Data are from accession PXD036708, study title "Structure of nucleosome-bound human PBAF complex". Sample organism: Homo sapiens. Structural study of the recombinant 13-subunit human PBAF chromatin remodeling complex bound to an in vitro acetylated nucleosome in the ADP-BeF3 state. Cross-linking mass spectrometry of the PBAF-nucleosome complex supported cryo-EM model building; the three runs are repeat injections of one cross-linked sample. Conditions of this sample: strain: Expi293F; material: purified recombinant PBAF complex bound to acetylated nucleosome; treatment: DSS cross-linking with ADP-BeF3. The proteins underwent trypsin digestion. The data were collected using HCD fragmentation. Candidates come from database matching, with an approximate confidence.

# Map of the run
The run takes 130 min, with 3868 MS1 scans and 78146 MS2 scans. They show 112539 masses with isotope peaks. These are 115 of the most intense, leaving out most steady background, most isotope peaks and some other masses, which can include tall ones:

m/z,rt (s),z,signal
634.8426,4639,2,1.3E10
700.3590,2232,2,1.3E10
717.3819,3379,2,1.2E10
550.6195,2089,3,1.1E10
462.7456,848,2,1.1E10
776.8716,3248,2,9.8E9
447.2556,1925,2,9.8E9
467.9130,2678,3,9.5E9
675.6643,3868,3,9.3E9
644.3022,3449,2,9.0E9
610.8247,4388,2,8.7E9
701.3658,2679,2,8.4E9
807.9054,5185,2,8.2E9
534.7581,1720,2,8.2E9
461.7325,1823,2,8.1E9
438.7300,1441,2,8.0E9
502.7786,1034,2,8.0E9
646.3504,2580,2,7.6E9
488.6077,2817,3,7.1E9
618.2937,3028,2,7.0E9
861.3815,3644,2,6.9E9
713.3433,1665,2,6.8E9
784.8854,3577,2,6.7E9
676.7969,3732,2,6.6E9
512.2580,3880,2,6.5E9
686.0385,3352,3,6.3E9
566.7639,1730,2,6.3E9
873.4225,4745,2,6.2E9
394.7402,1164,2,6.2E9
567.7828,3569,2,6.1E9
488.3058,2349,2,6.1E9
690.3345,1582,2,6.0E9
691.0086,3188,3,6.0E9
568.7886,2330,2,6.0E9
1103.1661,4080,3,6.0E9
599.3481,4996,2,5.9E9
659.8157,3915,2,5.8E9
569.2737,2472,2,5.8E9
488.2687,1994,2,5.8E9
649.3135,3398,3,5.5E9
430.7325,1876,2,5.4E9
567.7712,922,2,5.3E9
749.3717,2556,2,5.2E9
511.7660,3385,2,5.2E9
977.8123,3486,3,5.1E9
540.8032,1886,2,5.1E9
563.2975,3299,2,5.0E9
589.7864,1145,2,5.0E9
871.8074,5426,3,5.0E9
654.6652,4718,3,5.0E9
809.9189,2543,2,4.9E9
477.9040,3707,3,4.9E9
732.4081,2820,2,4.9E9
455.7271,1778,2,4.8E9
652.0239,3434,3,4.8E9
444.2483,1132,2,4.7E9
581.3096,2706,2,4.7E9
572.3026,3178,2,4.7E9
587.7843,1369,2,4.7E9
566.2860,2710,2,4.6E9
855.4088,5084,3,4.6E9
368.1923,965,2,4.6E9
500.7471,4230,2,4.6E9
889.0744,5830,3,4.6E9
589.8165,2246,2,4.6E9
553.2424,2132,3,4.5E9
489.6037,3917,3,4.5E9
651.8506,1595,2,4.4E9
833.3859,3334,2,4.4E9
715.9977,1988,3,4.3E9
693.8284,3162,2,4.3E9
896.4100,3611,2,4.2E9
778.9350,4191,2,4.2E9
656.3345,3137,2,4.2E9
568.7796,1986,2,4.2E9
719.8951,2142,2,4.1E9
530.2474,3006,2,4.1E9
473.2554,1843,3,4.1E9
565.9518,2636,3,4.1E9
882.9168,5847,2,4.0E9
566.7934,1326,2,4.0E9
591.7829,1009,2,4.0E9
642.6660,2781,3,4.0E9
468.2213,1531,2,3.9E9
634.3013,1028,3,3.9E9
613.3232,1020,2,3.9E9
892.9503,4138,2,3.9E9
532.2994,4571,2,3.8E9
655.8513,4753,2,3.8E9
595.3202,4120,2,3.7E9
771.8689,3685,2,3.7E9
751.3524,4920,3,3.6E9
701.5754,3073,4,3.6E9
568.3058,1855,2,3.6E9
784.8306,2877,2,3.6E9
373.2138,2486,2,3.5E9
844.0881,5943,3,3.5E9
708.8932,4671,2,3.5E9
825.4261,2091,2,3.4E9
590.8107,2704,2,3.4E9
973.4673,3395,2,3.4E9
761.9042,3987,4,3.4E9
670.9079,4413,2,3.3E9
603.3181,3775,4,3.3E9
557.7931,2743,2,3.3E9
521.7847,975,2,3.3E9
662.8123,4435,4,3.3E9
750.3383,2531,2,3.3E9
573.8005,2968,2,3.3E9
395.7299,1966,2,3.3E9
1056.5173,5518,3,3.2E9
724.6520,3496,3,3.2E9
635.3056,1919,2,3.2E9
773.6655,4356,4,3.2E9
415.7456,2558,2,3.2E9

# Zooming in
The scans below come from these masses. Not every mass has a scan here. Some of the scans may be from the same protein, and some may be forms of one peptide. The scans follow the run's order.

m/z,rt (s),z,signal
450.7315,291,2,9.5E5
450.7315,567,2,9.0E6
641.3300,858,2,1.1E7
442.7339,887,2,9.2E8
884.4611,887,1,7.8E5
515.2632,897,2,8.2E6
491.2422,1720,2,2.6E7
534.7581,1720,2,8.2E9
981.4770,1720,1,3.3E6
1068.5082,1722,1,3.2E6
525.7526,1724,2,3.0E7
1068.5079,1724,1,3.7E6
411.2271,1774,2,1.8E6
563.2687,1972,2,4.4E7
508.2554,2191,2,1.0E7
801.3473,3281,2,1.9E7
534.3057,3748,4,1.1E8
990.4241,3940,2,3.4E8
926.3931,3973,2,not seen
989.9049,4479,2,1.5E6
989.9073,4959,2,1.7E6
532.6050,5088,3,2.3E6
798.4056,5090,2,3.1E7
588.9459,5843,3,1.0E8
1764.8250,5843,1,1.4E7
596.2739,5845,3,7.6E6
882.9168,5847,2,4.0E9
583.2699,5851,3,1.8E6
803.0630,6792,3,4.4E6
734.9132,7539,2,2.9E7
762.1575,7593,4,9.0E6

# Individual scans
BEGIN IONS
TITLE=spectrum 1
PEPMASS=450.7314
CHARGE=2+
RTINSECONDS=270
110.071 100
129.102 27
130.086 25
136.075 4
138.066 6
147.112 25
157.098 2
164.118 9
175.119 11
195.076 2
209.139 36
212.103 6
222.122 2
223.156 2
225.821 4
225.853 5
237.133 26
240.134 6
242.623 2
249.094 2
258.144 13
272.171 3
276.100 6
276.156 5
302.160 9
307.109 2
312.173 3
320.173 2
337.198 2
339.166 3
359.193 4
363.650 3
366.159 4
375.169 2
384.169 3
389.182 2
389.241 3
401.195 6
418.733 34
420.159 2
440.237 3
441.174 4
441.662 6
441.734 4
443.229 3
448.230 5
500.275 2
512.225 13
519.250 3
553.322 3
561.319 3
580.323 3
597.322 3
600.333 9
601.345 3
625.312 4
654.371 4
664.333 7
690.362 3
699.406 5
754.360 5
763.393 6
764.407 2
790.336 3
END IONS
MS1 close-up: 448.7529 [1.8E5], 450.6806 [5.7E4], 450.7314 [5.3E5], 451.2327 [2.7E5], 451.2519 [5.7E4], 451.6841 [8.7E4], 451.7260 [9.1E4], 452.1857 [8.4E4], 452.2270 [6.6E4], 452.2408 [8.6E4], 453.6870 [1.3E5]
Match: HVM(ox)QLEK
Posterior probability: 0.99
Also possible: none close
Ions assigned: 110.071 = Imm-H, 209.139 = a2, 418.733 = precursor-CH4SO++, 129.102 = y1-H2O, 237.133 = b2, 130.086 = y1-NH3, 147.112 = y1, 258.144 = y2-H2O, 512.225 = b4, 600.333 = y5-CH4SO, 664.333 = y5, 763.393 = y6, 276.100 = internal-M(ox)Q, 699.406 = y6-CH4SO, 276.156 = y2, 754.360 = b6, 448.230 = b4-CH4SO, 625.312 = b5, 441.734 = precursor-H2O++, 366.159 = b3-H2O, 384.169 = b3, 389.241 = y3, 389.182 = internal-M(ox)QL, 500.275 = y4-NH3, 320.173 = b3-CH4SO, 375.169 = internal-VM(ox)Q

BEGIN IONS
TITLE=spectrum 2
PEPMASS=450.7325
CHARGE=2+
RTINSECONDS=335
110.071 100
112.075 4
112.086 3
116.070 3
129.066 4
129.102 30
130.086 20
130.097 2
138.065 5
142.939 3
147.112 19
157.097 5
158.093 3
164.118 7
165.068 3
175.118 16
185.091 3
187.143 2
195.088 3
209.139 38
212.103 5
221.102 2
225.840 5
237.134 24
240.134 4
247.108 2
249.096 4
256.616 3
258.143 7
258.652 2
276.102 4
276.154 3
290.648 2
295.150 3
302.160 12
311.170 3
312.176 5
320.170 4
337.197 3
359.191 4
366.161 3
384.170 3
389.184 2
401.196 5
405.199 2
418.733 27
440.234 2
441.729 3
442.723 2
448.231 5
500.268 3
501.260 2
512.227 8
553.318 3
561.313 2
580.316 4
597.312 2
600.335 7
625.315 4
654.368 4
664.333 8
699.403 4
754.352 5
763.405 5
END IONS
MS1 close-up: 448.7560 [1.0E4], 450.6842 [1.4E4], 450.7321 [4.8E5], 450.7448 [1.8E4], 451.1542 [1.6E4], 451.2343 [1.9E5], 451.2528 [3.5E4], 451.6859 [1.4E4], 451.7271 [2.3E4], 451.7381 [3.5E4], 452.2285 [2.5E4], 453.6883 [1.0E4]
The same precursor as scan 1. Recurring here: that scan's b3, b4, b5, b6, y1, y2, y5 and y6.
Match: HVM(ox)QLEK
Posterior probability: 0.99
Also possible: none close
Ions assigned: 110.071 = Imm-H, 209.139 = a2, 129.102 = y1-H2O, 418.733 = precursor-CH4SO++, 237.134 = b2, 130.086 = y1-NH3, 147.112 = y1, 512.227 = b4, 664.333 = y5, 600.335 = y5-CH4SO, 258.143 = y2-H2O, 754.352 = b6, 763.405 = y6, 448.231 = b4-CH4SO, 276.102 = internal-M(ox)Q, 320.170 = b3-CH4SO, 625.315 = b5, 699.403 = y6-CH4SO, 366.161 = b3-H2O, 276.154 = y2, 256.616 = b4++, 384.170 = b3, 441.729 = precursor-H2O++, 500.268 = y4-NH3, 389.184 = internal-M(ox)QL, 561.313 = b5-CH4SO, 247.108 = internal-VM(ox), 597.312 = a5

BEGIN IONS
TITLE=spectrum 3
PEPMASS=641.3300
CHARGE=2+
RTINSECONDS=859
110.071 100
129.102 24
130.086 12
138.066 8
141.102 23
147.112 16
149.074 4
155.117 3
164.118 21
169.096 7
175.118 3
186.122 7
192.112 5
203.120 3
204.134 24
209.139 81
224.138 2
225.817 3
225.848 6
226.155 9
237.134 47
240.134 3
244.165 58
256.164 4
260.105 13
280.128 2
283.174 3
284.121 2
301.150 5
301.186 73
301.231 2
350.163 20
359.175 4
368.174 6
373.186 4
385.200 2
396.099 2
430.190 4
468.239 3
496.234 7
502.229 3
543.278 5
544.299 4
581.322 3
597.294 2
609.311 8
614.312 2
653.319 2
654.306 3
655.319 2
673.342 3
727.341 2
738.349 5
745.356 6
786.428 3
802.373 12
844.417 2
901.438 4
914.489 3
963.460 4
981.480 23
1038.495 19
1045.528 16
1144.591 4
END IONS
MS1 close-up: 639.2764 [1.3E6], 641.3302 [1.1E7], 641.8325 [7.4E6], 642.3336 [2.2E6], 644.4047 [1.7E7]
Match: HVMQLEK(cam)DPK
Posterior probability: 0.40
Also possible: HVMQLEKDPK(cam) (confidence 0.10); HVMQLEKD(cam)PK (confidence 0.10)
The site of the modification is ambiguous.
Ions assigned under the best match: 110.071 = Imm-H, 209.139 = a2, 244.165 = y2, 237.134 = b2, 129.102 = y1-H2O, 350.163 = b3-H2O, 1038.495 = b8, 1045.528 = y8, 147.112 = y1, 260.105 = internal-MQ, 130.086 = y1-NH3, 226.155 = y2-H2O, 609.311 = b5, 496.234 = b4, 368.174 = b3, 738.349 = b6, 301.150 = internal-K(cam)D, 373.186 = internal-MQL, 1144.591 = y9, 544.299 = y4, 359.175 = internal-VMQ, 430.190 = internal-EK(cam)D, 581.322 = a5, 786.428 = y6, 502.229 = internal-MQLE, 673.342 = y5, 914.489 = y7, 468.239 = a4, 385.200 = y6-NH3++

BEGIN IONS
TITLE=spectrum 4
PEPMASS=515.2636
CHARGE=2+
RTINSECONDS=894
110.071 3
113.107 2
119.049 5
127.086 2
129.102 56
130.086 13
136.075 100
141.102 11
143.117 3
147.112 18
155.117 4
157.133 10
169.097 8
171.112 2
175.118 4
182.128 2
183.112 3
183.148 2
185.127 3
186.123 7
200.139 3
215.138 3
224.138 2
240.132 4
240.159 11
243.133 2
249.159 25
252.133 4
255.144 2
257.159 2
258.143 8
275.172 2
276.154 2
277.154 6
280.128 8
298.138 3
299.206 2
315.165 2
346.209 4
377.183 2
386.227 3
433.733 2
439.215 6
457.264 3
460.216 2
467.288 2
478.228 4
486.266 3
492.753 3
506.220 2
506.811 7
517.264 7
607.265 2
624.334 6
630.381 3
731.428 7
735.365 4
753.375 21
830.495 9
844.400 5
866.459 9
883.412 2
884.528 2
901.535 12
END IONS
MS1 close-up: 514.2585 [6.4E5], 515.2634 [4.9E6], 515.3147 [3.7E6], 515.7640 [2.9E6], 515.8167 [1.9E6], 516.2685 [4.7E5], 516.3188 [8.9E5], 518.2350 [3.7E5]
Match: YLEK(cam)YEK
Posterior probability: 0.90
Also possible: none close
Ions assigned: 136.075 = Imm-Y, 129.102 = y1-H2O, 249.159 = a2, 753.375 = y5, 147.112 = y1, 130.086 = y1-NH3, 866.459 = y6, 258.143 = y2-H2O, 439.215 = y3, 624.334 = y4, 277.154 = b2, 735.365 = y5-H2O, 478.228 = internal-EK(cam)Y, 215.138 = internal-LE-CO, 276.154 = y2, 433.733 = y6++, 883.412 = b6, 315.165 = internal-EK(cam), 243.133 = internal-LE, 460.216 = internal-EK(cam)Y-H2O

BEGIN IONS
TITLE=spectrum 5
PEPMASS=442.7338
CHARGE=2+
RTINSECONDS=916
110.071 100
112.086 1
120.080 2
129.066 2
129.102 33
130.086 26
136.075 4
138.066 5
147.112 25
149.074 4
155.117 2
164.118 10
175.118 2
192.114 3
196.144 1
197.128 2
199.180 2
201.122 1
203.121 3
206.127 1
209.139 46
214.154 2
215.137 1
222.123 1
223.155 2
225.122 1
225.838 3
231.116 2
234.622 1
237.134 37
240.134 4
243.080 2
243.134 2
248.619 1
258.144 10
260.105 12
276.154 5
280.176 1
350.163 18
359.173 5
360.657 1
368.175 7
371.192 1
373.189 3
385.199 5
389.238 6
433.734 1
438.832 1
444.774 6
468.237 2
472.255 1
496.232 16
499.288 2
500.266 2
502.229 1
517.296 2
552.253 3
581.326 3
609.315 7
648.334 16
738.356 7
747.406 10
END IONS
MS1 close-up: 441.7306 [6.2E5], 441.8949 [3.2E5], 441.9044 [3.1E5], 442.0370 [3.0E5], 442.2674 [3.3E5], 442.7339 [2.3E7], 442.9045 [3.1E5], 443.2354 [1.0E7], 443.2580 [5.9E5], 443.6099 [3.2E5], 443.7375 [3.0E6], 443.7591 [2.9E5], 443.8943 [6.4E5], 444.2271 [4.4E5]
Relative to scan 1, the neutral mass is about 16.00 Da lighter. Recurring here: that scan's b2, y1, y2 and y3. Shifted by that mass: that scan's b3 to 368.175, b4 to 496.232, b5 to 609.315, b6 to 738.356, y5 to 648.334.
Match: HVMQLEK
Posterior probability: 0.99
Also possible: none close
Ions assigned: 110.071 = Imm-H, 209.139 = a2, 237.134 = b2, 129.102 = y1-H2O, 130.086 = y1-NH3, 147.112 = y1, 350.163 = b3-H2O, 648.334 = y5, 496.232 = b4, 260.105 = internal-MQ, 258.144 = y2-H2O, 747.406 = y6, 609.315 = b5, 368.175 = b3, 738.356 = b6, 389.238 = y3, 359.173 = internal-VMQ, 276.154 = y2, 373.189 = internal-MQL, 203.121 = internal-VM-CO, 468.237 = a4, 243.134 = internal-LE, 499.288 = y4-H2O, 231.116 = internal-VM, 517.296 = y4, 500.266 = y4-NH3, 215.137 = internal-LE-CO, 502.229 = internal-MQLE, 472.255 = internal-VMQL, 371.192 = internal-QLE, 433.734 = precursor-H2O++, 248.619 = b4++, 225.122 = internal-LE-H2O

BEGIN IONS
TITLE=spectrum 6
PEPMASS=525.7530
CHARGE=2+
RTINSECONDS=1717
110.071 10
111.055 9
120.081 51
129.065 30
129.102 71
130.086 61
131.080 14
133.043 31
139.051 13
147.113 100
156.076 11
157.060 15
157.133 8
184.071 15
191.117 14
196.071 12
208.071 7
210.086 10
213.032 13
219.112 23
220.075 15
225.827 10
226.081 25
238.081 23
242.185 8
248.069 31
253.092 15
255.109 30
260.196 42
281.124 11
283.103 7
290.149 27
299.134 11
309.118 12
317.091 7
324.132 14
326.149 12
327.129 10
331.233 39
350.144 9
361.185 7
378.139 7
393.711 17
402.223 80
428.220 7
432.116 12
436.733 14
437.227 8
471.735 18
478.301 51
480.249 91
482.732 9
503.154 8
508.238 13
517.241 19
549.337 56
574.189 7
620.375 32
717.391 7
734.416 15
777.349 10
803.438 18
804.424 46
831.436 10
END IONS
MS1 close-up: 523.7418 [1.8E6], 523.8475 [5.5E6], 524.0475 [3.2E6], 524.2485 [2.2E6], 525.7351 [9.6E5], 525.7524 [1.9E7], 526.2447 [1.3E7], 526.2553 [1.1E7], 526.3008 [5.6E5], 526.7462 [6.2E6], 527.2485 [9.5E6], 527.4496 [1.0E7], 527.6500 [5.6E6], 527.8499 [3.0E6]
Match: SC(cam)S(-h2o)NAAFALK
Posterior probability: 0.85
Also possible: S(-h2o)C(cam)SNAAFALK (confidence 0.05)
The site of the modification is ambiguous.
Ions assigned under the best match: 147.113 = y1, 402.223 = y8++, 129.102 = y1-H2O, 130.086 = y1-NH3, 549.337 = y5, 478.301 = y4, 120.081 = Imm-F, 260.196 = y2, 331.233 = y3, 620.375 = y6, 248.069 = b2, 133.043 = Imm-C(cam), 255.109 = internal-S(-h2o)NA, 290.149 = internal-AAF, 219.112 = internal-AF, 517.241 = precursor-NH3++, 803.438 = y8, 393.711 = y8-NH3++, 734.416 = y7, 220.075 = a2, 184.071 = internal-S(-h2o)N, 191.117 = internal-AF-CO, 156.076 = internal-S(-h2o)N-CO, 242.185 = y2-H2O, 361.185 = internal-AAFA, 317.091 = b3, 717.391 = y7-NH3

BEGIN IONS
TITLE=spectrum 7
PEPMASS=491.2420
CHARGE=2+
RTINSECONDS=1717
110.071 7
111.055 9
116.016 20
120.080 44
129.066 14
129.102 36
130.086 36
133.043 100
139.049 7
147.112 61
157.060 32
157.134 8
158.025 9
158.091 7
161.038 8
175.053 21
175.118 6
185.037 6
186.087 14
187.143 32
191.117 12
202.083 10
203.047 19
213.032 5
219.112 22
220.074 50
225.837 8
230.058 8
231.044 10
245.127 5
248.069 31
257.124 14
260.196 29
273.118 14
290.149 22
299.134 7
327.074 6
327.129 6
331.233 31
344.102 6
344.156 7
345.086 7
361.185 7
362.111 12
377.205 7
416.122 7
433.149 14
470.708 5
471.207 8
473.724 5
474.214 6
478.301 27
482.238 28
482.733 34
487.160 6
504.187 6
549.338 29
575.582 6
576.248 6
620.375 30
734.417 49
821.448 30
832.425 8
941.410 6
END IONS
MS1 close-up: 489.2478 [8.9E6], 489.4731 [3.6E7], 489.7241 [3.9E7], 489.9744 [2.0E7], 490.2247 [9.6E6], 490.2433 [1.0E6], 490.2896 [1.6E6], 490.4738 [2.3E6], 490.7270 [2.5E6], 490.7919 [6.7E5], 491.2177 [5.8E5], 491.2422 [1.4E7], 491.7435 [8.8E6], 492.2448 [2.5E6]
Compared with scan 6, this peptide measures about 69.02 Da lighter. Recurring here: that scan's y1, y2, y3, y4, y5, y6 and y7. Moved by the same mass: scan 6's b3 to 248.069 (b2 here).
Match: C(cam)SNAAFALK
Posterior probability: 0.99
Also possible: none close
Ions assigned: 133.043 = a1, 147.112 = y1, 220.074 = a2, 734.417 = y7, 120.080 = Imm-F, 129.102 = y1-H2O, 130.086 = y1-NH3, 482.733 = precursor-NH3++, 248.069 = b2, 331.233 = y3, 821.448 = y8, 620.375 = y6, 260.196 = y2, 549.338 = y5, 482.238 = precursor-H2O++, 478.301 = y4, 290.149 = internal-AAF, 219.112 = internal-AF, 273.118 = internal-SNA, 257.124 = internal-NAA, 186.087 = internal-NA, 433.149 = b4, 362.111 = b3, 191.117 = internal-AF-CO, 202.083 = internal-SN, 230.058 = b2-H2O, 345.086 = b3-NH3, 158.091 = internal-NA-CO, 416.122 = b4-NH3, 344.156 = internal-SNAA, 361.185 = internal-AAFA, 344.102 = b3-H2O, 487.160 = b5-NH3, 504.187 = b5

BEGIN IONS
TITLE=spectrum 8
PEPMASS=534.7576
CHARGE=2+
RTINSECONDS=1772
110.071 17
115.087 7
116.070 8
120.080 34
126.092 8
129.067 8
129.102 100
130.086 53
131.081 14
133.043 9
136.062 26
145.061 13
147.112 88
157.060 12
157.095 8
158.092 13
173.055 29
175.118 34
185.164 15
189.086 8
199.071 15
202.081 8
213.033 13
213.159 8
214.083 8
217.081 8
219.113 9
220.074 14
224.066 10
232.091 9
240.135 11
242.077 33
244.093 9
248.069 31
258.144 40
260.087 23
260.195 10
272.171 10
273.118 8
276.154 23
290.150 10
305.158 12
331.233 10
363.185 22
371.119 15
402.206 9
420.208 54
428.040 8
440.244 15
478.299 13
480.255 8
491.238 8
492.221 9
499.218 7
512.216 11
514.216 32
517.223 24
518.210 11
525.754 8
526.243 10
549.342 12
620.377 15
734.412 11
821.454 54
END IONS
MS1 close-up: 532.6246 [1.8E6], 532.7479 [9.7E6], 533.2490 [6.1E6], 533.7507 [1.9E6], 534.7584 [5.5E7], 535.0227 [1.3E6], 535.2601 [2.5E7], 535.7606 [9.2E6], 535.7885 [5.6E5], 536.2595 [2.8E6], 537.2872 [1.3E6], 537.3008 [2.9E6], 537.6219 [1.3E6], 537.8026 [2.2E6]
Relative to scan 6, this peptide measures about 18.01 Da heavier. Shared peaks include scan 6's b2, y1, y2, y3, y4, y5, y6 and y7. Shifted by that mass: that scan's y8 to 821.454.
Match: SC(cam)SNAAFALK
Posterior probability: 0.99
Also possible: none close
Ions assigned: 129.102 = y1-H2O, 147.112 = y1, 821.454 = y8, 130.086 = y1-NH3, 120.080 = Imm-F, 248.069 = b2, 620.377 = y6, 220.074 = a2, 478.299 = y4, 549.342 = y5, 734.412 = y7, 290.150 = internal-AAF, 526.243 = precursor-NH3++, 260.195 = y2, 331.233 = y3, 133.043 = Imm-C(cam), 491.238 = y9++, 273.118 = internal-SNA, 525.754 = precursor-H2O++

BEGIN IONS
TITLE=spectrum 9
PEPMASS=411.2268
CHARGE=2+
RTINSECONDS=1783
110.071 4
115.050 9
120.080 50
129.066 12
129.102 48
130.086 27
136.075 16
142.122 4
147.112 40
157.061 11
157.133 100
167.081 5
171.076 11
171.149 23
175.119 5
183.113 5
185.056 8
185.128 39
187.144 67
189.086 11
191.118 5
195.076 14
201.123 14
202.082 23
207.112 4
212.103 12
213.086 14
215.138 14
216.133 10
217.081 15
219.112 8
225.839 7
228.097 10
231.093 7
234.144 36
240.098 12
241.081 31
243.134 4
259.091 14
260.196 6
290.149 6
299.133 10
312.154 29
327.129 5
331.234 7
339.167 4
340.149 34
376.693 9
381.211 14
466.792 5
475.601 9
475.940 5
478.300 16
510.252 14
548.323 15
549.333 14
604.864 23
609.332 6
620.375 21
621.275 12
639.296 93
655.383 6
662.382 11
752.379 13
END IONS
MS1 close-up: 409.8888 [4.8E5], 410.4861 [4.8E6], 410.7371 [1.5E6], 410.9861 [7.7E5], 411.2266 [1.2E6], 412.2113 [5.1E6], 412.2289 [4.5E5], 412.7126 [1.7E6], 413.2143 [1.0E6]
Against scan 7, the neutral mass is about 160.03 Da lighter. Shared peaks include that scan's y1, y2, y3, y4, y5 and y6. Moved by the same mass: that scan's b3 to 202.082 (b2 here).
Match: SNAAFALK
Posterior probability: 0.99
Also possible: none close
Ions assigned: 120.080 = Imm-F, 129.102 = y1-H2O, 147.112 = y1, 130.086 = y1-NH3, 202.082 = b2, 620.375 = y6, 478.300 = y4, 549.333 = y5, 185.056 = b2-NH3, 331.234 = y3, 260.196 = y2, 327.129 = b4-NH3

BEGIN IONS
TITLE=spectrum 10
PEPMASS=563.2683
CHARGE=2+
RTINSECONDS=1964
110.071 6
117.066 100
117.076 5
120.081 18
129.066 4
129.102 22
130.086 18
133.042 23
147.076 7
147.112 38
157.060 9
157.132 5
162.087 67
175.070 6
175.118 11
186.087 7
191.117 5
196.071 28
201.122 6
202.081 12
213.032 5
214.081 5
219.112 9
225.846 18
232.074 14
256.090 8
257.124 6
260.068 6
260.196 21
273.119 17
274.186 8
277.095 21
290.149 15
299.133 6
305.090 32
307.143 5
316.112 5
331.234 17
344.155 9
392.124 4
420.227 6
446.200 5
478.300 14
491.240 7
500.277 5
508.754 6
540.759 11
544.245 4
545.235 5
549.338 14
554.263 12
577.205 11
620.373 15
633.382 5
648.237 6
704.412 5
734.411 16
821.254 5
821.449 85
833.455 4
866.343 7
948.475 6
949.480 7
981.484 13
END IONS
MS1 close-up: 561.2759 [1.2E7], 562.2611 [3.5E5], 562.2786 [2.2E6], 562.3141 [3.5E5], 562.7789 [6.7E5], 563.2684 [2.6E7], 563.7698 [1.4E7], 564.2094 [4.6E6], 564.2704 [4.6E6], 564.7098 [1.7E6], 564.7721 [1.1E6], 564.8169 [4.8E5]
Against scan 8, the neutral mass is about 57.02 Da heavier. Shared peaks include that scan's y2, y3, y4, y5, y6, y7, y8 and y9++. Moved by the same mass: that scan's b2 to 305.090.
Match: (cam)-SC(cam)SNAAFALK
Posterior probability: 0.85
Also possible: none close
Ions assigned: 117.066 = a1, 821.449 = y8, 147.112 = y1, 305.090 = b2, 133.042 = Imm-C(cam), 129.102 = y1-H2O, 277.095 = a2, 260.196 = y2, 130.086 = y1-NH3, 120.081 = Imm-F, 331.234 = y3, 273.119 = internal-SNA, 734.411 = y7, 290.149 = internal-AAF, 620.373 = y6, 478.300 = y4, 549.338 = y5, 981.484 = y9, 202.081 = internal-SN, 554.263 = precursor-H2O++, 577.205 = b5, 219.112 = internal-AF, 344.155 = internal-SNAA, 186.087 = internal-NA, 866.343 = b8, 491.240 = y9++, 648.237 = b6, 257.124 = internal-NAA, 191.117 = internal-AF-CO, 392.124 = b3

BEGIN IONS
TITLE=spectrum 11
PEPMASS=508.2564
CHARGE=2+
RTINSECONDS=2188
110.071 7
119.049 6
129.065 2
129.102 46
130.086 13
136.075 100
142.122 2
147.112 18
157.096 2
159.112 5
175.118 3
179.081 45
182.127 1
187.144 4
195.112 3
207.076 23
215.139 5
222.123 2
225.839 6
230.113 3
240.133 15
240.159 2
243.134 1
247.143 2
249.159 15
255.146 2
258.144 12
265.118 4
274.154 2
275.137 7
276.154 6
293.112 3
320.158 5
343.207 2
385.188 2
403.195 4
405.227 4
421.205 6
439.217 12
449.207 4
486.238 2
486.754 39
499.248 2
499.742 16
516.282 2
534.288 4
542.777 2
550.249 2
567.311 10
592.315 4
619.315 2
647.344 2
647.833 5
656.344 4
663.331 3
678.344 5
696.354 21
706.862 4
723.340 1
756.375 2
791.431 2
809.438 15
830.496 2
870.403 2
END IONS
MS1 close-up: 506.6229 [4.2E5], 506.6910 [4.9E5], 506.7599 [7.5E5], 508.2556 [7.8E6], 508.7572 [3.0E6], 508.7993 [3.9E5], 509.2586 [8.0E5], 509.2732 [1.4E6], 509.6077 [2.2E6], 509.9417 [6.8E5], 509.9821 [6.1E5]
Compared with scan 4, the neutral mass is about 14.01 Da lighter. Shared peaks include that scan's y1, y2 and y3.
Match: (carb)-YLEKYEK
Posterior probability: 0.90
Also possible: none close
Ions assigned: 136.075 = Imm-Y, 129.102 = y1-H2O, 179.081 = a1, 207.076 = b1, 696.354 = y5, 147.112 = y1, 499.742 = precursor-NH3++, 809.438 = y6, 130.086 = y1-NH3, 258.144 = y2-H2O, 439.217 = y3, 567.311 = y4, 421.205 = a3, 276.154 = y2, 215.139 = internal-LE-CO, 678.344 = y5-H2O, 320.158 = b2, 405.227 = y6++, 449.207 = b3, 265.118 = internal-YE-CO, 534.288 = internal-LEKY, 293.112 = internal-YE, 499.248 = precursor-H2O++, 550.249 = internal-EKYE, 791.431 = y6-H2O, 243.134 = internal-LE

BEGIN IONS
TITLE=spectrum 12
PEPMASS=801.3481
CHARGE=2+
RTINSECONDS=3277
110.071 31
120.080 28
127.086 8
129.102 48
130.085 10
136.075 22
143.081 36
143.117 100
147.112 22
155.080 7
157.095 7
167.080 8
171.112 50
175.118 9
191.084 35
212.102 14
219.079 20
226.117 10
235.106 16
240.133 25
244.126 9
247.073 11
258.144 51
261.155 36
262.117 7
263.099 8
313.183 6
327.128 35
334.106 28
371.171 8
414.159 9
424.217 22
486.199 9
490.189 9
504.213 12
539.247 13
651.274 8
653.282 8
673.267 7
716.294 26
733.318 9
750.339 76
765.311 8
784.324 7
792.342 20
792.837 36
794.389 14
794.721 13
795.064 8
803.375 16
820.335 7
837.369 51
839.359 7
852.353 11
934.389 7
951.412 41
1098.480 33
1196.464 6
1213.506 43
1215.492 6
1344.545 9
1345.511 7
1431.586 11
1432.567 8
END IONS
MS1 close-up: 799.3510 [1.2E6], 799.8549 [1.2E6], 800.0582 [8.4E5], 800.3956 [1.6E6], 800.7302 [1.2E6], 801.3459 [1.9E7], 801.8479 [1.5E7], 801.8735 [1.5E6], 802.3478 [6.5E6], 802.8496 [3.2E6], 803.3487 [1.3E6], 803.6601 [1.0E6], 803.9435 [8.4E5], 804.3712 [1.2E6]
Match: GLSMDFNSPNDYNK
Posterior probability: 0.99
Also possible: none close
Ions assigned: 143.117 = a2, 750.339 = y6, 837.369 = y7, 258.144 = b3, 171.112 = b2, 129.102 = y1-H2O, 1213.506 = y10, 951.412 = y8, 261.155 = y2, 792.837 = precursor-NH3++, 327.128 = internal-PND, 191.084 = internal-SM-CO, 1098.480 = y9, 334.106 = internal-SMD, 120.080 = Imm-F, 716.294 = y12++, 240.133 = b3-H2O, 136.075 = Imm-Y, 147.112 = y1, 424.217 = y3, 792.342 = precursor-H2O++, 219.079 = internal-SM, 212.102 = internal-PN, 539.247 = y4, 504.213 = b5, 1431.586 = y12, 852.353 = b8, 247.073 = internal-MD, 130.085 = y1-NH3, 1344.545 = y11, 486.199 = b5-H2O, 733.318 = y6-NH3, 414.159 = internal-SPND, 490.189 = internal-PNDY, 244.126 = y2-NH3, 371.171 = b4-H2O, 653.282 = y5, 651.274 = b6, 934.389 = y8-NH3, 262.117 = internal-FN

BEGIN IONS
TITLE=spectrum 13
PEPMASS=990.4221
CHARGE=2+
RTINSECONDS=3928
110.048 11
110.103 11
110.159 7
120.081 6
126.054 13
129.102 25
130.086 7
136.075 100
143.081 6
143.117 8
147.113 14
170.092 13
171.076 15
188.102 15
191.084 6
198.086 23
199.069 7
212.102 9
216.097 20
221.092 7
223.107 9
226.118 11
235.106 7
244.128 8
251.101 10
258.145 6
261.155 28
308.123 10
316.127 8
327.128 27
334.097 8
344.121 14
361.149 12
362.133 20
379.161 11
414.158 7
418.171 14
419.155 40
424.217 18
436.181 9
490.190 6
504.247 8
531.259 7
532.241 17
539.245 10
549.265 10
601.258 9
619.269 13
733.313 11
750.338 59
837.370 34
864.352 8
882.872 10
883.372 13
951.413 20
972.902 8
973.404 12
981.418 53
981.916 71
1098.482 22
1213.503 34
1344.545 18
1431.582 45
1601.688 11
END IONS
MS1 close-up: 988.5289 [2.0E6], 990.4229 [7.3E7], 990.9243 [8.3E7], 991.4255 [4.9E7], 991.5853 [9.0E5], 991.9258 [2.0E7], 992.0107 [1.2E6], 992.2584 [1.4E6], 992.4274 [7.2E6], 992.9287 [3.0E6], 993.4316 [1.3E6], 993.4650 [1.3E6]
Relative to scan 12, this peptide measures about 378.15 Da heavier. The peaks in common include scan 12's y4, y6, y7, y8, y9, y10, y11 and y12. Shifted by that mass: that scan's b2 to 549.265 (b5 here).
Match: QSYGLSMDFNSPNDYNK
Posterior probability: 0.99
Also possible: none close
Ions assigned: 136.075 = Imm-Y, 981.916 = precursor-NH3++, 750.338 = y6, 981.418 = precursor-H2O++, 1431.582 = y12, 419.155 = b4-NH3, 1213.503 = y10, 837.370 = y7, 261.155 = y2, 327.128 = internal-PND, 129.102 = y1-H2O, 198.086 = b2-H2O, 1098.482 = y9, 216.097 = b2, 951.413 = y8, 362.133 = b3-NH3, 1344.545 = y11, 424.217 = y3, 532.241 = b5-NH3, 188.102 = a2, 418.171 = b4-H2O, 147.113 = y1, 883.372 = y15++ isotope, 619.269 = b6-NH3, 361.149 = b3-H2O, 1601.688 = y14, 379.161 = b3, 733.313 = y6-NH3, 539.245 = y4, 882.872 = y15++, 251.101 = internal-SY, 549.265 = b5, 308.123 = internal-SYG, 223.107 = internal-SY-CO, 212.102 = internal-PN, 436.181 = b4, 864.352 = b8-H2O, 244.128 = y2-NH3, 531.259 = b5-H2O, 199.069 = b2-NH3, 221.092 = internal-YG, 414.158 = internal-SPND, 130.086 = y1-NH3, 120.081 = Imm-F, 258.145 = internal-GLS, 490.190 = internal-PNDY

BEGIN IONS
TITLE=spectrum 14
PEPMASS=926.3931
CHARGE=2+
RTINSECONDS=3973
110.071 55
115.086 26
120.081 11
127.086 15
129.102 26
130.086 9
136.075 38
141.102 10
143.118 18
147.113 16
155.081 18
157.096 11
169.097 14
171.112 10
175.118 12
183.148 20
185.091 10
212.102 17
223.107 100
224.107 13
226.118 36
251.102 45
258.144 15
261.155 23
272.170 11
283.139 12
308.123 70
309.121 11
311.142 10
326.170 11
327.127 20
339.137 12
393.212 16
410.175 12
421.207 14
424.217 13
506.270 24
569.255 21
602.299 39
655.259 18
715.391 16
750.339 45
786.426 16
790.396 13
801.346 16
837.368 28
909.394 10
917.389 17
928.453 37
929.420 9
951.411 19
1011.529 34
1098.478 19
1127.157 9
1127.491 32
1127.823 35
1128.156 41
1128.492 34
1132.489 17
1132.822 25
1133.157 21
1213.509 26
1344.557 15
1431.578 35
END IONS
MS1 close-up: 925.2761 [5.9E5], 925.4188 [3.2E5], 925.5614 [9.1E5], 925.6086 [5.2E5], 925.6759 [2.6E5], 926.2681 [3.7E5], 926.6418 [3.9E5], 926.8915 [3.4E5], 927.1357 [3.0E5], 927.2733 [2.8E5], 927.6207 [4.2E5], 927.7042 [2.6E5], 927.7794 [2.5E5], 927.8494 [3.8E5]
Compared with scan 13, the neutral mass is about 128.06 Da lighter. Recurring here: that scan's y3, y6, y7, y8, y9, y10, y11 and y12. Shifted by that mass: that scan's b3 to 251.102 (b2 here), b4 to 308.123 (b3 here), b5 to 421.207 (b4 here).
Match: SYGLSMDFNSPNDYNK
Posterior probability: 0.99
Also possible: none close
Ions assigned: 223.107 = a2, 308.123 = b3, 750.339 = y6, 251.102 = b2, 136.075 = Imm-Y, 1431.578 = y12, 837.368 = y7, 1213.509 = y10, 129.102 = y1-H2O, 261.155 = y2, 327.127 = internal-PND, 951.411 = y8, 1098.478 = y9, 917.389 = precursor-H2O++, 801.346 = y14++, 393.212 = a4, 147.113 = y1, 258.144 = internal-GLS, 1344.557 = y11, 421.207 = b4, 424.217 = y3, 120.081 = Imm-F, 130.086 = y1-NH3

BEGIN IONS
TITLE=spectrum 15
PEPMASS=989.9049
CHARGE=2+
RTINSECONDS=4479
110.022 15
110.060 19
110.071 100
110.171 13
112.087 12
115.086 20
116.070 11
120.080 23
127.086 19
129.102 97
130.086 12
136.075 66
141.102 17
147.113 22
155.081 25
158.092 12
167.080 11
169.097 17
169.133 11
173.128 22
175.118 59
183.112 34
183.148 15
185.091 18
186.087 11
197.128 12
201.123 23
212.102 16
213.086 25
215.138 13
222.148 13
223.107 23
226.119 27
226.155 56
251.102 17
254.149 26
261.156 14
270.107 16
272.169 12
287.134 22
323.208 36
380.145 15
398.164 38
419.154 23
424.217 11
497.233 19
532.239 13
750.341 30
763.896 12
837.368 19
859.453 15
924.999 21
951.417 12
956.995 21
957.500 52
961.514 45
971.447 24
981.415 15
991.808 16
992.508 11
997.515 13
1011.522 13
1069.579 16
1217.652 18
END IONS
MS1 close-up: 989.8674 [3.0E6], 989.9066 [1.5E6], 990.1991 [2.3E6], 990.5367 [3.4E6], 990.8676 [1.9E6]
Relative to scan 13, the neutral mass is about 1.03 Da lighter. The peaks in common include scan 13's y1, y2, y3, y6, y7 and y8.
Match: (pyro)-QSYGLSM(ox)DFNSPNDYNK
Posterior probability: 0.99
Also possible: none close
Ions assigned: 129.102 = y1-H2O, 136.075 = Imm-Y, 750.341 = y6, 120.080 = Imm-F, 419.154 = b4, 147.113 = y1, 837.368 = y7, 261.156 = y2, 532.239 = b5, 130.086 = y1-NH3, 951.417 = y8, 424.217 = y3

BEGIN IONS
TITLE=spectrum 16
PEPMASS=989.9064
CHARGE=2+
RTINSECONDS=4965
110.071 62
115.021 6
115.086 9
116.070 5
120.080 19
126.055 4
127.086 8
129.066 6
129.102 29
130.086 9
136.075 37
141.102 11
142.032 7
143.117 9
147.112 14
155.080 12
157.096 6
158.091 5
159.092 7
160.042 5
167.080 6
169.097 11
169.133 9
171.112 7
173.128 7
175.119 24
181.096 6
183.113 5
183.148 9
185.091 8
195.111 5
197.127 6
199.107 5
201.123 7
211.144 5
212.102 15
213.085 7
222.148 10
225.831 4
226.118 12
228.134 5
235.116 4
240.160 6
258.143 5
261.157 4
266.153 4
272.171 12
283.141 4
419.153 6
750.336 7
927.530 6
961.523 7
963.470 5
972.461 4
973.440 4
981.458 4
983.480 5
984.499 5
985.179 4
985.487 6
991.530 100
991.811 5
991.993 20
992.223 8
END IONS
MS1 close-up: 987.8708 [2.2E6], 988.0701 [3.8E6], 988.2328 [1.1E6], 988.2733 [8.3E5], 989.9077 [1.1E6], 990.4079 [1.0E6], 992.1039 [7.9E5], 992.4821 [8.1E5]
The same precursor as scan 15, but 8 min later. Shared peaks include scan 15's b4, y1, y2 and y6.
Match: (pyro)-QSYGLSM(ox)DFNSPNDYNK
Posterior probability: 0.90
Also possible: none close
Ions assigned: 136.075 = Imm-Y, 129.102 = y1-H2O, 120.080 = Imm-F, 147.112 = y1, 130.086 = y1-NH3, 750.336 = y6, 419.153 = b4, 261.157 = y2

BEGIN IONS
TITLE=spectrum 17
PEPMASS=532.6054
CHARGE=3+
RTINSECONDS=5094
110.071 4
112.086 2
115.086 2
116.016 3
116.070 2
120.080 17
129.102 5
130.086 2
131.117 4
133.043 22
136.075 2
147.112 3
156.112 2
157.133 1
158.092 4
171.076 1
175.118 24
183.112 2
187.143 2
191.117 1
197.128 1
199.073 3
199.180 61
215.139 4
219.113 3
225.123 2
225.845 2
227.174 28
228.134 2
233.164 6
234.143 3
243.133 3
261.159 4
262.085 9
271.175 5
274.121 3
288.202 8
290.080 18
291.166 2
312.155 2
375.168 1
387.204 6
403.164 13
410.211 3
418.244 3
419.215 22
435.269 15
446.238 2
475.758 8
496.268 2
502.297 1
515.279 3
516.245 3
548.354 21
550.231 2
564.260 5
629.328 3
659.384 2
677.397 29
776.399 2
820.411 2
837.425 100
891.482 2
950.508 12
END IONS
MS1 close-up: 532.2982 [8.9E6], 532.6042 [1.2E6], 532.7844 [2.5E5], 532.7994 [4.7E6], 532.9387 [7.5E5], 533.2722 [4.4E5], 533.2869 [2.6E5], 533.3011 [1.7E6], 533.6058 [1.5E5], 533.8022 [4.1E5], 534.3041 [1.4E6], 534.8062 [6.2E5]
Match: LGQC(cam)TKAC(cam)ELFLR
Posterior probability: 0.90
Also possible: none close
Ions assigned: 837.425 = y6, 677.397 = y5, 175.118 = y1, 133.043 = Imm-C(cam), 419.215 = y6++, 548.354 = y4, 290.080 = internal-C(cam)E, 120.080 = Imm-F, 435.269 = y3, 403.164 = internal-C(cam)EL, 262.085 = internal-C(cam)T, 288.202 = y2, 233.164 = internal-LF-CO, 271.175 = a3, 158.092 = y1-NH3, 215.139 = internal-EL-CO, 261.159 = internal-LF, 418.244 = y3-NH3, 243.133 = internal-EL, 410.211 = y6-H2O++, 550.231 = internal-C(cam)ELF, 112.086 = Imm-R-NH3, 659.384 = y5-H2O, 225.123 = internal-EL-H2O

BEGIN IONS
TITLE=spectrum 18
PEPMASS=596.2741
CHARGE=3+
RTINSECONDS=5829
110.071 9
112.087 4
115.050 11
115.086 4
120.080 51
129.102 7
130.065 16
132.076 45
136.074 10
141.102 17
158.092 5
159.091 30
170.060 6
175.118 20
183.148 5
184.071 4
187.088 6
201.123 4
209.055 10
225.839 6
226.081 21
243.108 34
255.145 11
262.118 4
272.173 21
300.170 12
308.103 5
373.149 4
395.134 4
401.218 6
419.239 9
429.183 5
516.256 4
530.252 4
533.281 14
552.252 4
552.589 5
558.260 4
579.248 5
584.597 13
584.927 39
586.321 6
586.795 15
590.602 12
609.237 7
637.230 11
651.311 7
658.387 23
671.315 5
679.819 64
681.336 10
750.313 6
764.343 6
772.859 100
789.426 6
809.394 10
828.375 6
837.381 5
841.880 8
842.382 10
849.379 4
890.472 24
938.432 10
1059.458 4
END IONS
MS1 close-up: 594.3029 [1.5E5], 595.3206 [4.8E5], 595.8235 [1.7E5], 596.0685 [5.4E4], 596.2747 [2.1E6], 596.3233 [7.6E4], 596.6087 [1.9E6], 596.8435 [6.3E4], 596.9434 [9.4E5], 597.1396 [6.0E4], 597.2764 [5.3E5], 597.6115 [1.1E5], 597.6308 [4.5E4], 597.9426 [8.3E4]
Match: NQWGEIVEEFNFPR and a sodium ion in place of a proton (+21.982 Da), position not fixed by the fragments
Posterior probability: 0.90
Also possible: none close
Ions assigned: 772.859 = y12++, 679.819 = y11++, 120.080 = Imm-F, 243.108 = b2, 159.091 = Imm-W, 226.081 = b2-NH3, 272.173 = y2, 175.118 = y1, 533.281 = y4, 590.602 = precursor-NH3+++, 255.145 = y2-NH3, 637.230 = b5, 209.055 = internal-GE(na), 938.432 = y7, 809.394 = y6, 419.239 = y3, 609.237 = a5, 651.311 = y10++, 750.313 = b6, 764.343 = y12-NH3++, 828.375 = y13-NH3++, 429.183 = b3, 158.092 = y1-NH3, 849.379 = b7, 262.118 = internal-FN, 558.260 = y13+++, 516.256 = y4-NH3, 112.087 = Imm-R-NH3

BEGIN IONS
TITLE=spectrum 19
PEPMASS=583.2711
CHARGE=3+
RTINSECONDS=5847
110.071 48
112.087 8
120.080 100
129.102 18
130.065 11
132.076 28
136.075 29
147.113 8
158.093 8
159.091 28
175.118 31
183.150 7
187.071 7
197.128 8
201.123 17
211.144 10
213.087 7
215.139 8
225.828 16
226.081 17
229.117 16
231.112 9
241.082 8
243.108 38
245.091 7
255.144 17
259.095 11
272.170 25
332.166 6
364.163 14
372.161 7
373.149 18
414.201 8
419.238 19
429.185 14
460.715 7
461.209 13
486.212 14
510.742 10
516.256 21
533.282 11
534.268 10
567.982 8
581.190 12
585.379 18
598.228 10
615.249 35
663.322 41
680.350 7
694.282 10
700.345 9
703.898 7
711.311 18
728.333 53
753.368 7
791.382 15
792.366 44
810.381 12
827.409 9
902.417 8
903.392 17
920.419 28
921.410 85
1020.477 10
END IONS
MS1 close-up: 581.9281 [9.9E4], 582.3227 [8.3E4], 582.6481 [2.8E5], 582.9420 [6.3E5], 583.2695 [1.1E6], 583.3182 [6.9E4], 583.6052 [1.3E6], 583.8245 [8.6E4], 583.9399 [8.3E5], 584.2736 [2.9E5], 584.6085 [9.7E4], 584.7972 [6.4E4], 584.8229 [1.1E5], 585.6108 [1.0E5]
Match: none found

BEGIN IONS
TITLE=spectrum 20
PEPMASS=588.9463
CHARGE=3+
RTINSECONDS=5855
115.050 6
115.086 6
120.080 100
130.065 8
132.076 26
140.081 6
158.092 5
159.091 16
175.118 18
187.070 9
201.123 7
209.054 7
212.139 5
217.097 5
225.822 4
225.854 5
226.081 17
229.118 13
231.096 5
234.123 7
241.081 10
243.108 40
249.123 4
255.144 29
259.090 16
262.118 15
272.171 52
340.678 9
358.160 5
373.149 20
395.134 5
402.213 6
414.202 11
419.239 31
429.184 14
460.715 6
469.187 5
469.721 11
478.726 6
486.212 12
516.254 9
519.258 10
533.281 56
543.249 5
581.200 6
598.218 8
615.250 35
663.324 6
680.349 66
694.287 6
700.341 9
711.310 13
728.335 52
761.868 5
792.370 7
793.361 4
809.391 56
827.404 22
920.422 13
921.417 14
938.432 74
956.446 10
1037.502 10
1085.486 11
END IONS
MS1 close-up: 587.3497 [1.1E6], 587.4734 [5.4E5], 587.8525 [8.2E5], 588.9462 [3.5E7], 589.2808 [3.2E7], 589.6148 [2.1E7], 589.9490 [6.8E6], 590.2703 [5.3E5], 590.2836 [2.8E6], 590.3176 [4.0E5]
Relative to scan 18, the neutral mass is about 21.98 Da lighter. The peaks in common include scan 18's b2, b3, y1, y2, y3, y4, y6 and y7. Shifted by that mass, divided by the ion's charge: scan 18's b5 to 615.250, b6 to 728.335, b7 to 827.404, y12++ to 761.868.
Match: NQWGEIVEEFNFPR
Posterior probability: 0.99
Also possible: none close
Ions assigned: 120.080 = Imm-F, 938.432 = y7, 680.349 = y5, 533.281 = y4, 809.391 = y6, 728.335 = b6, 272.171 = y2, 243.108 = b2, 615.250 = b5, 419.239 = y3, 255.144 = y2-NH3, 827.404 = b7, 373.149 = internal-WGE, 175.118 = y1, 226.081 = b2-NH3, 159.091 = Imm-W, 259.090 = internal-EE, 262.118 = internal-FN, 429.184 = b3, 711.310 = b6-NH3, 229.118 = internal-VE, 920.422 = y7-H2O, 486.212 = b4, 1085.486 = b9, 469.721 = y7++, 241.081 = internal-EE-H2O, 956.446 = b8, 1037.502 = y8, 519.258 = y8++, 516.254 = y4-NH3, 700.341 = a6, 340.678 = y5++, 187.070 = internal-GE, 598.218 = b5-NH3, 201.123 = internal-VE-CO, 792.370 = y6-NH3, 234.123 = internal-FN-CO, 663.324 = y5-NH3, 460.715 = y7-H2O++, 402.213 = y3-NH3, 358.160 = internal-VEE, 469.187 = b4-NH3, 158.092 = y1-NH3, 761.868 = y12++, 231.096 = internal-EE-CO

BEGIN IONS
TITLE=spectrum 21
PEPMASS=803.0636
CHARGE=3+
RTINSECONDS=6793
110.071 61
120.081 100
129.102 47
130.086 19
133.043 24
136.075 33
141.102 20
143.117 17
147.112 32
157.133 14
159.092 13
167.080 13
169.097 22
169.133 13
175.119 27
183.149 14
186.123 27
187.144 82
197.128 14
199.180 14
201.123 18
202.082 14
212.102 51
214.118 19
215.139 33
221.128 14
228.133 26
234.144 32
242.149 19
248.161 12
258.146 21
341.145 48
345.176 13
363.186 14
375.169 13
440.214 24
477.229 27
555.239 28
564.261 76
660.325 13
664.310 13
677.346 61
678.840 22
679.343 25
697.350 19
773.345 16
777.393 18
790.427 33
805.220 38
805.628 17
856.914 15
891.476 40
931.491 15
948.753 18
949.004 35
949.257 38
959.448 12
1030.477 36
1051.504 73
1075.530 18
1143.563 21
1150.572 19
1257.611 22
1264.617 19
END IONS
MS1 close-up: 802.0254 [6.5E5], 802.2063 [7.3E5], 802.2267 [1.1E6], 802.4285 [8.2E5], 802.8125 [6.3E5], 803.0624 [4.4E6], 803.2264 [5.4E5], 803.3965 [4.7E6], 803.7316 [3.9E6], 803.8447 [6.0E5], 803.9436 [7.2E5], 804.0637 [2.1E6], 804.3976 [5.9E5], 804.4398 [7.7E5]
Match: SGLPNEVDFAINVC(cam)TLLSNESK
Posterior probability: 0.99
Also possible: none close
Ions assigned: 120.081 = Imm-F, 187.144 = internal-TL-CO, 564.261 = y5, 1051.504 = y9, 677.346 = y6, 212.102 = internal-PN, 341.145 = internal-PNE, 129.102 = y1-H2O, 891.476 = y8, 1030.477 = b10, 790.427 = y7, 215.139 = internal-TL, 147.112 = y1, 234.144 = y2, 555.239 = internal-PNEVD, 477.229 = y4, 186.123 = internal-NV-CO, 228.133 = internal-IN, 679.343 = b7-H2O, 133.043 = Imm-C(cam), 440.214 = internal-PNEV, 1257.611 = b12, 258.146 = b3, 1143.563 = b11, 130.086 = y1-NH3, 214.118 = internal-NV, 697.350 = b7, 1264.617 = y11, 1150.572 = y10, 201.123 = internal-LS, 1075.530 = y19++, 197.128 = internal-TL-H2O, 202.082 = internal-SN, 363.186 = y3, 345.176 = y3-H2O, 375.169 = internal-C(cam)TL, 660.325 = y6-NH3, 959.448 = b9

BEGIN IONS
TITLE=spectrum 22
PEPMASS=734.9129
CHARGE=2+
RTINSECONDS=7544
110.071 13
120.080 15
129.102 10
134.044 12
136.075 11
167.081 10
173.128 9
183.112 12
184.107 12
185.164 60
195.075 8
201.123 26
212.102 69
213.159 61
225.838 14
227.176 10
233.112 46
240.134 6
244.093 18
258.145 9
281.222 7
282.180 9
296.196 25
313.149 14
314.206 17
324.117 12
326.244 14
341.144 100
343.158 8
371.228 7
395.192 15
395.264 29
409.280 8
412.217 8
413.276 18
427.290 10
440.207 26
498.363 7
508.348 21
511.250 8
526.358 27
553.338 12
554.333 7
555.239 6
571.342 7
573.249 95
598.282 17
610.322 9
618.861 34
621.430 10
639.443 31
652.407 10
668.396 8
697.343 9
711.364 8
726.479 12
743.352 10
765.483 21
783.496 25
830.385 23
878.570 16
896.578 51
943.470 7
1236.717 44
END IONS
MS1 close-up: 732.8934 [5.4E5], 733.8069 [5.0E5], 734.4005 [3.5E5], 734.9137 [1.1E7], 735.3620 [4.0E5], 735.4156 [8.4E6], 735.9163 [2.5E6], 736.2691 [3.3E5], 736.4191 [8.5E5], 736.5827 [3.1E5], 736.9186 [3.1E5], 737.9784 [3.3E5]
Match: LVLSLLSGLPNEVD
Posterior probability: 0.99
Also possible: none close
Ions assigned: 341.144 = internal-PNE, 573.249 = y5, 212.102 = internal-PN, 213.159 = b2, 185.164 = a2, 896.578 = b9, 233.112 = y2, 1236.717 = b12, 639.443 = b6, 395.264 = b4-H2O, 526.358 = b5, 201.123 = internal-LS, 296.196 = internal-LSL-H2O, 783.496 = b8, 830.385 = y8, 765.483 = b8-H2O, 508.348 = b5-H2O, 413.276 = b4, 244.093 = internal-NE, 314.206 = internal-LSL, 878.570 = b9-H2O, 326.244 = b3, 726.479 = b7, 183.112 = internal-LS-H2O, 134.044 = y1, 184.107 = internal-PN-CO, 427.290 = internal-LSLL, 227.176 = internal-LL, 743.352 = y7, 621.430 = b6-H2O, 258.145 = internal-LSG, 173.128 = internal-LS-CO, 343.158 = internal-NEV, 498.363 = a5, 371.228 = internal-LLSG, 943.470 = y9, 240.134 = internal-LSG-H2O, 555.239 = y5-H2O

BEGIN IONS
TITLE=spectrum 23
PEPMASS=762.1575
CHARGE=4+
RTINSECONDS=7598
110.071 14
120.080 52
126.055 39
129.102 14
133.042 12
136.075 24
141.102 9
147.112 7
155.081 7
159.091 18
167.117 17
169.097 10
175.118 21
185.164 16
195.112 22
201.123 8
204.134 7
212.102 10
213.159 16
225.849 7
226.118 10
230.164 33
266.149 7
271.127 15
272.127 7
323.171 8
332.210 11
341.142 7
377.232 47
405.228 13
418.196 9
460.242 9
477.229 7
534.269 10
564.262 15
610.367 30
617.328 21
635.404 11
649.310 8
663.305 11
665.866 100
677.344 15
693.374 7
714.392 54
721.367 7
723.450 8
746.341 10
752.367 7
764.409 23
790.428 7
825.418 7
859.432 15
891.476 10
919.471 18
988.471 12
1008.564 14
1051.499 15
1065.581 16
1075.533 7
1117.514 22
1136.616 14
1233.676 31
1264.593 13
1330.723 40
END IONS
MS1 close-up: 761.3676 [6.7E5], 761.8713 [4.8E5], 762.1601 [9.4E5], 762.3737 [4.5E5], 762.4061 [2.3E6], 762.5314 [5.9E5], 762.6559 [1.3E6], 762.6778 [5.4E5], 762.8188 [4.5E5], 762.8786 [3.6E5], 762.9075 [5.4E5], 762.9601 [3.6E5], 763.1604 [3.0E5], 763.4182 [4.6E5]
Compared with scan 21, the neutral mass is about 638.43 Da heavier. The peaks in common include that scan's y1, y4, y5, y6, y7, y8 and y9.
Match: LVLSLLSGLPNEVDFAINVC(cam)TLLSNESK
Posterior probability: 0.90
Also possible: none close
Ions assigned: 120.080 = Imm-F, 213.159 = b2, 185.164 = a2, 1051.499 = y9, 564.262 = y5, 677.344 = y6, 129.102 = y1-H2O, 133.042 = Imm-C(cam), 891.476 = y8, 790.428 = y7, 147.112 = y1, 477.229 = y4

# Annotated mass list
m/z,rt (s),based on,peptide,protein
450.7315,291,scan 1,HVM(ox)QLEK,ARID2
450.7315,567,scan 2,HVM(ox)QLEK,ARID2
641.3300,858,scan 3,HVMQLEK(cam)DPK (only a guess),"ARID2, if the peptide is right"
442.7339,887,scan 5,HVMQLEK,ARID2
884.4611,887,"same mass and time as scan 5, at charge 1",HVMQLEK,ARID2
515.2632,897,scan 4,YLEK(cam)YEK,ARID2
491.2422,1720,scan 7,C(cam)SNAAFALK,ARID2
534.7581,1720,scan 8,SC(cam)SNAAFALK,ARID2
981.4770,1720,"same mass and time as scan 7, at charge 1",C(cam)SNAAFALK,ARID2
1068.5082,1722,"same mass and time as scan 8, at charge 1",SC(cam)SNAAFALK,ARID2
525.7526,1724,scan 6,SC(cam)S(-h2o)NAAFALK (site uncertain),ARID2
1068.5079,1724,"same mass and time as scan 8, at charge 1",SC(cam)SNAAFALK,ARID2
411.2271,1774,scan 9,SNAAFALK,ARID2
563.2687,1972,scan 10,(cam)-SC(cam)SNAAFALK,ARID2
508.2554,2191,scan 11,(carb)-YLEKYEK,ARID2
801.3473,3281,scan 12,GLSMDFNSPNDYNK,ARID2
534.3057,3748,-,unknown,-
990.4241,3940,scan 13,QSYGLSMDFNSPNDYNK,ARID2
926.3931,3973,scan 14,SYGLSMDFNSPNDYNK,ARID2
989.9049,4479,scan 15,(pyro)-QSYGLSM(ox)DFNSPNDYNK,ARID2
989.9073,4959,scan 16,(pyro)-QSYGLSM(ox)DFNSPNDYNK,ARID2
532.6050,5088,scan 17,LGQC(cam)TKAC(cam)ELFLR,-
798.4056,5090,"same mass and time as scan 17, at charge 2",LGQC(cam)TKAC(cam)ELFLR,-
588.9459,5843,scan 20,NQWGEIVEEFNFPR,ARID2
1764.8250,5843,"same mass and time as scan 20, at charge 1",NQWGEIVEEFNFPR,ARID2
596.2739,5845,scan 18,"NQWGEIVEEFNFPR plus a sodium ion in place of a proton (+21.982 Da), site not determined",ARID2
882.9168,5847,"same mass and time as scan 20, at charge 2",NQWGEIVEEFNFPR,ARID2
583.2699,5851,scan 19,unknown,-
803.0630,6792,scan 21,SGLPNEVDFAINVC(cam)TLLSNESK,ARID2
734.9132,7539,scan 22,LVLSLLSGLPNEVD,ARID2
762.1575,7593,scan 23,LVLSLLSGLPNEVDFAINVC(cam)TLLSNESK,ARID2

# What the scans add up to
- Scans 1, 2, 4, 5, 6, 7, 8, 9, 10, 11, 12, 13, 14, 15, 16, 18, 20, 21, 22 and 23: 12 peptides of AT-rich interactive domain-containing protein 2 (ARID2, Q68CP9). These scans cover residues 67-90, 96-102 and 144-195 of its 1835 residues. Scan 3 may belong here too.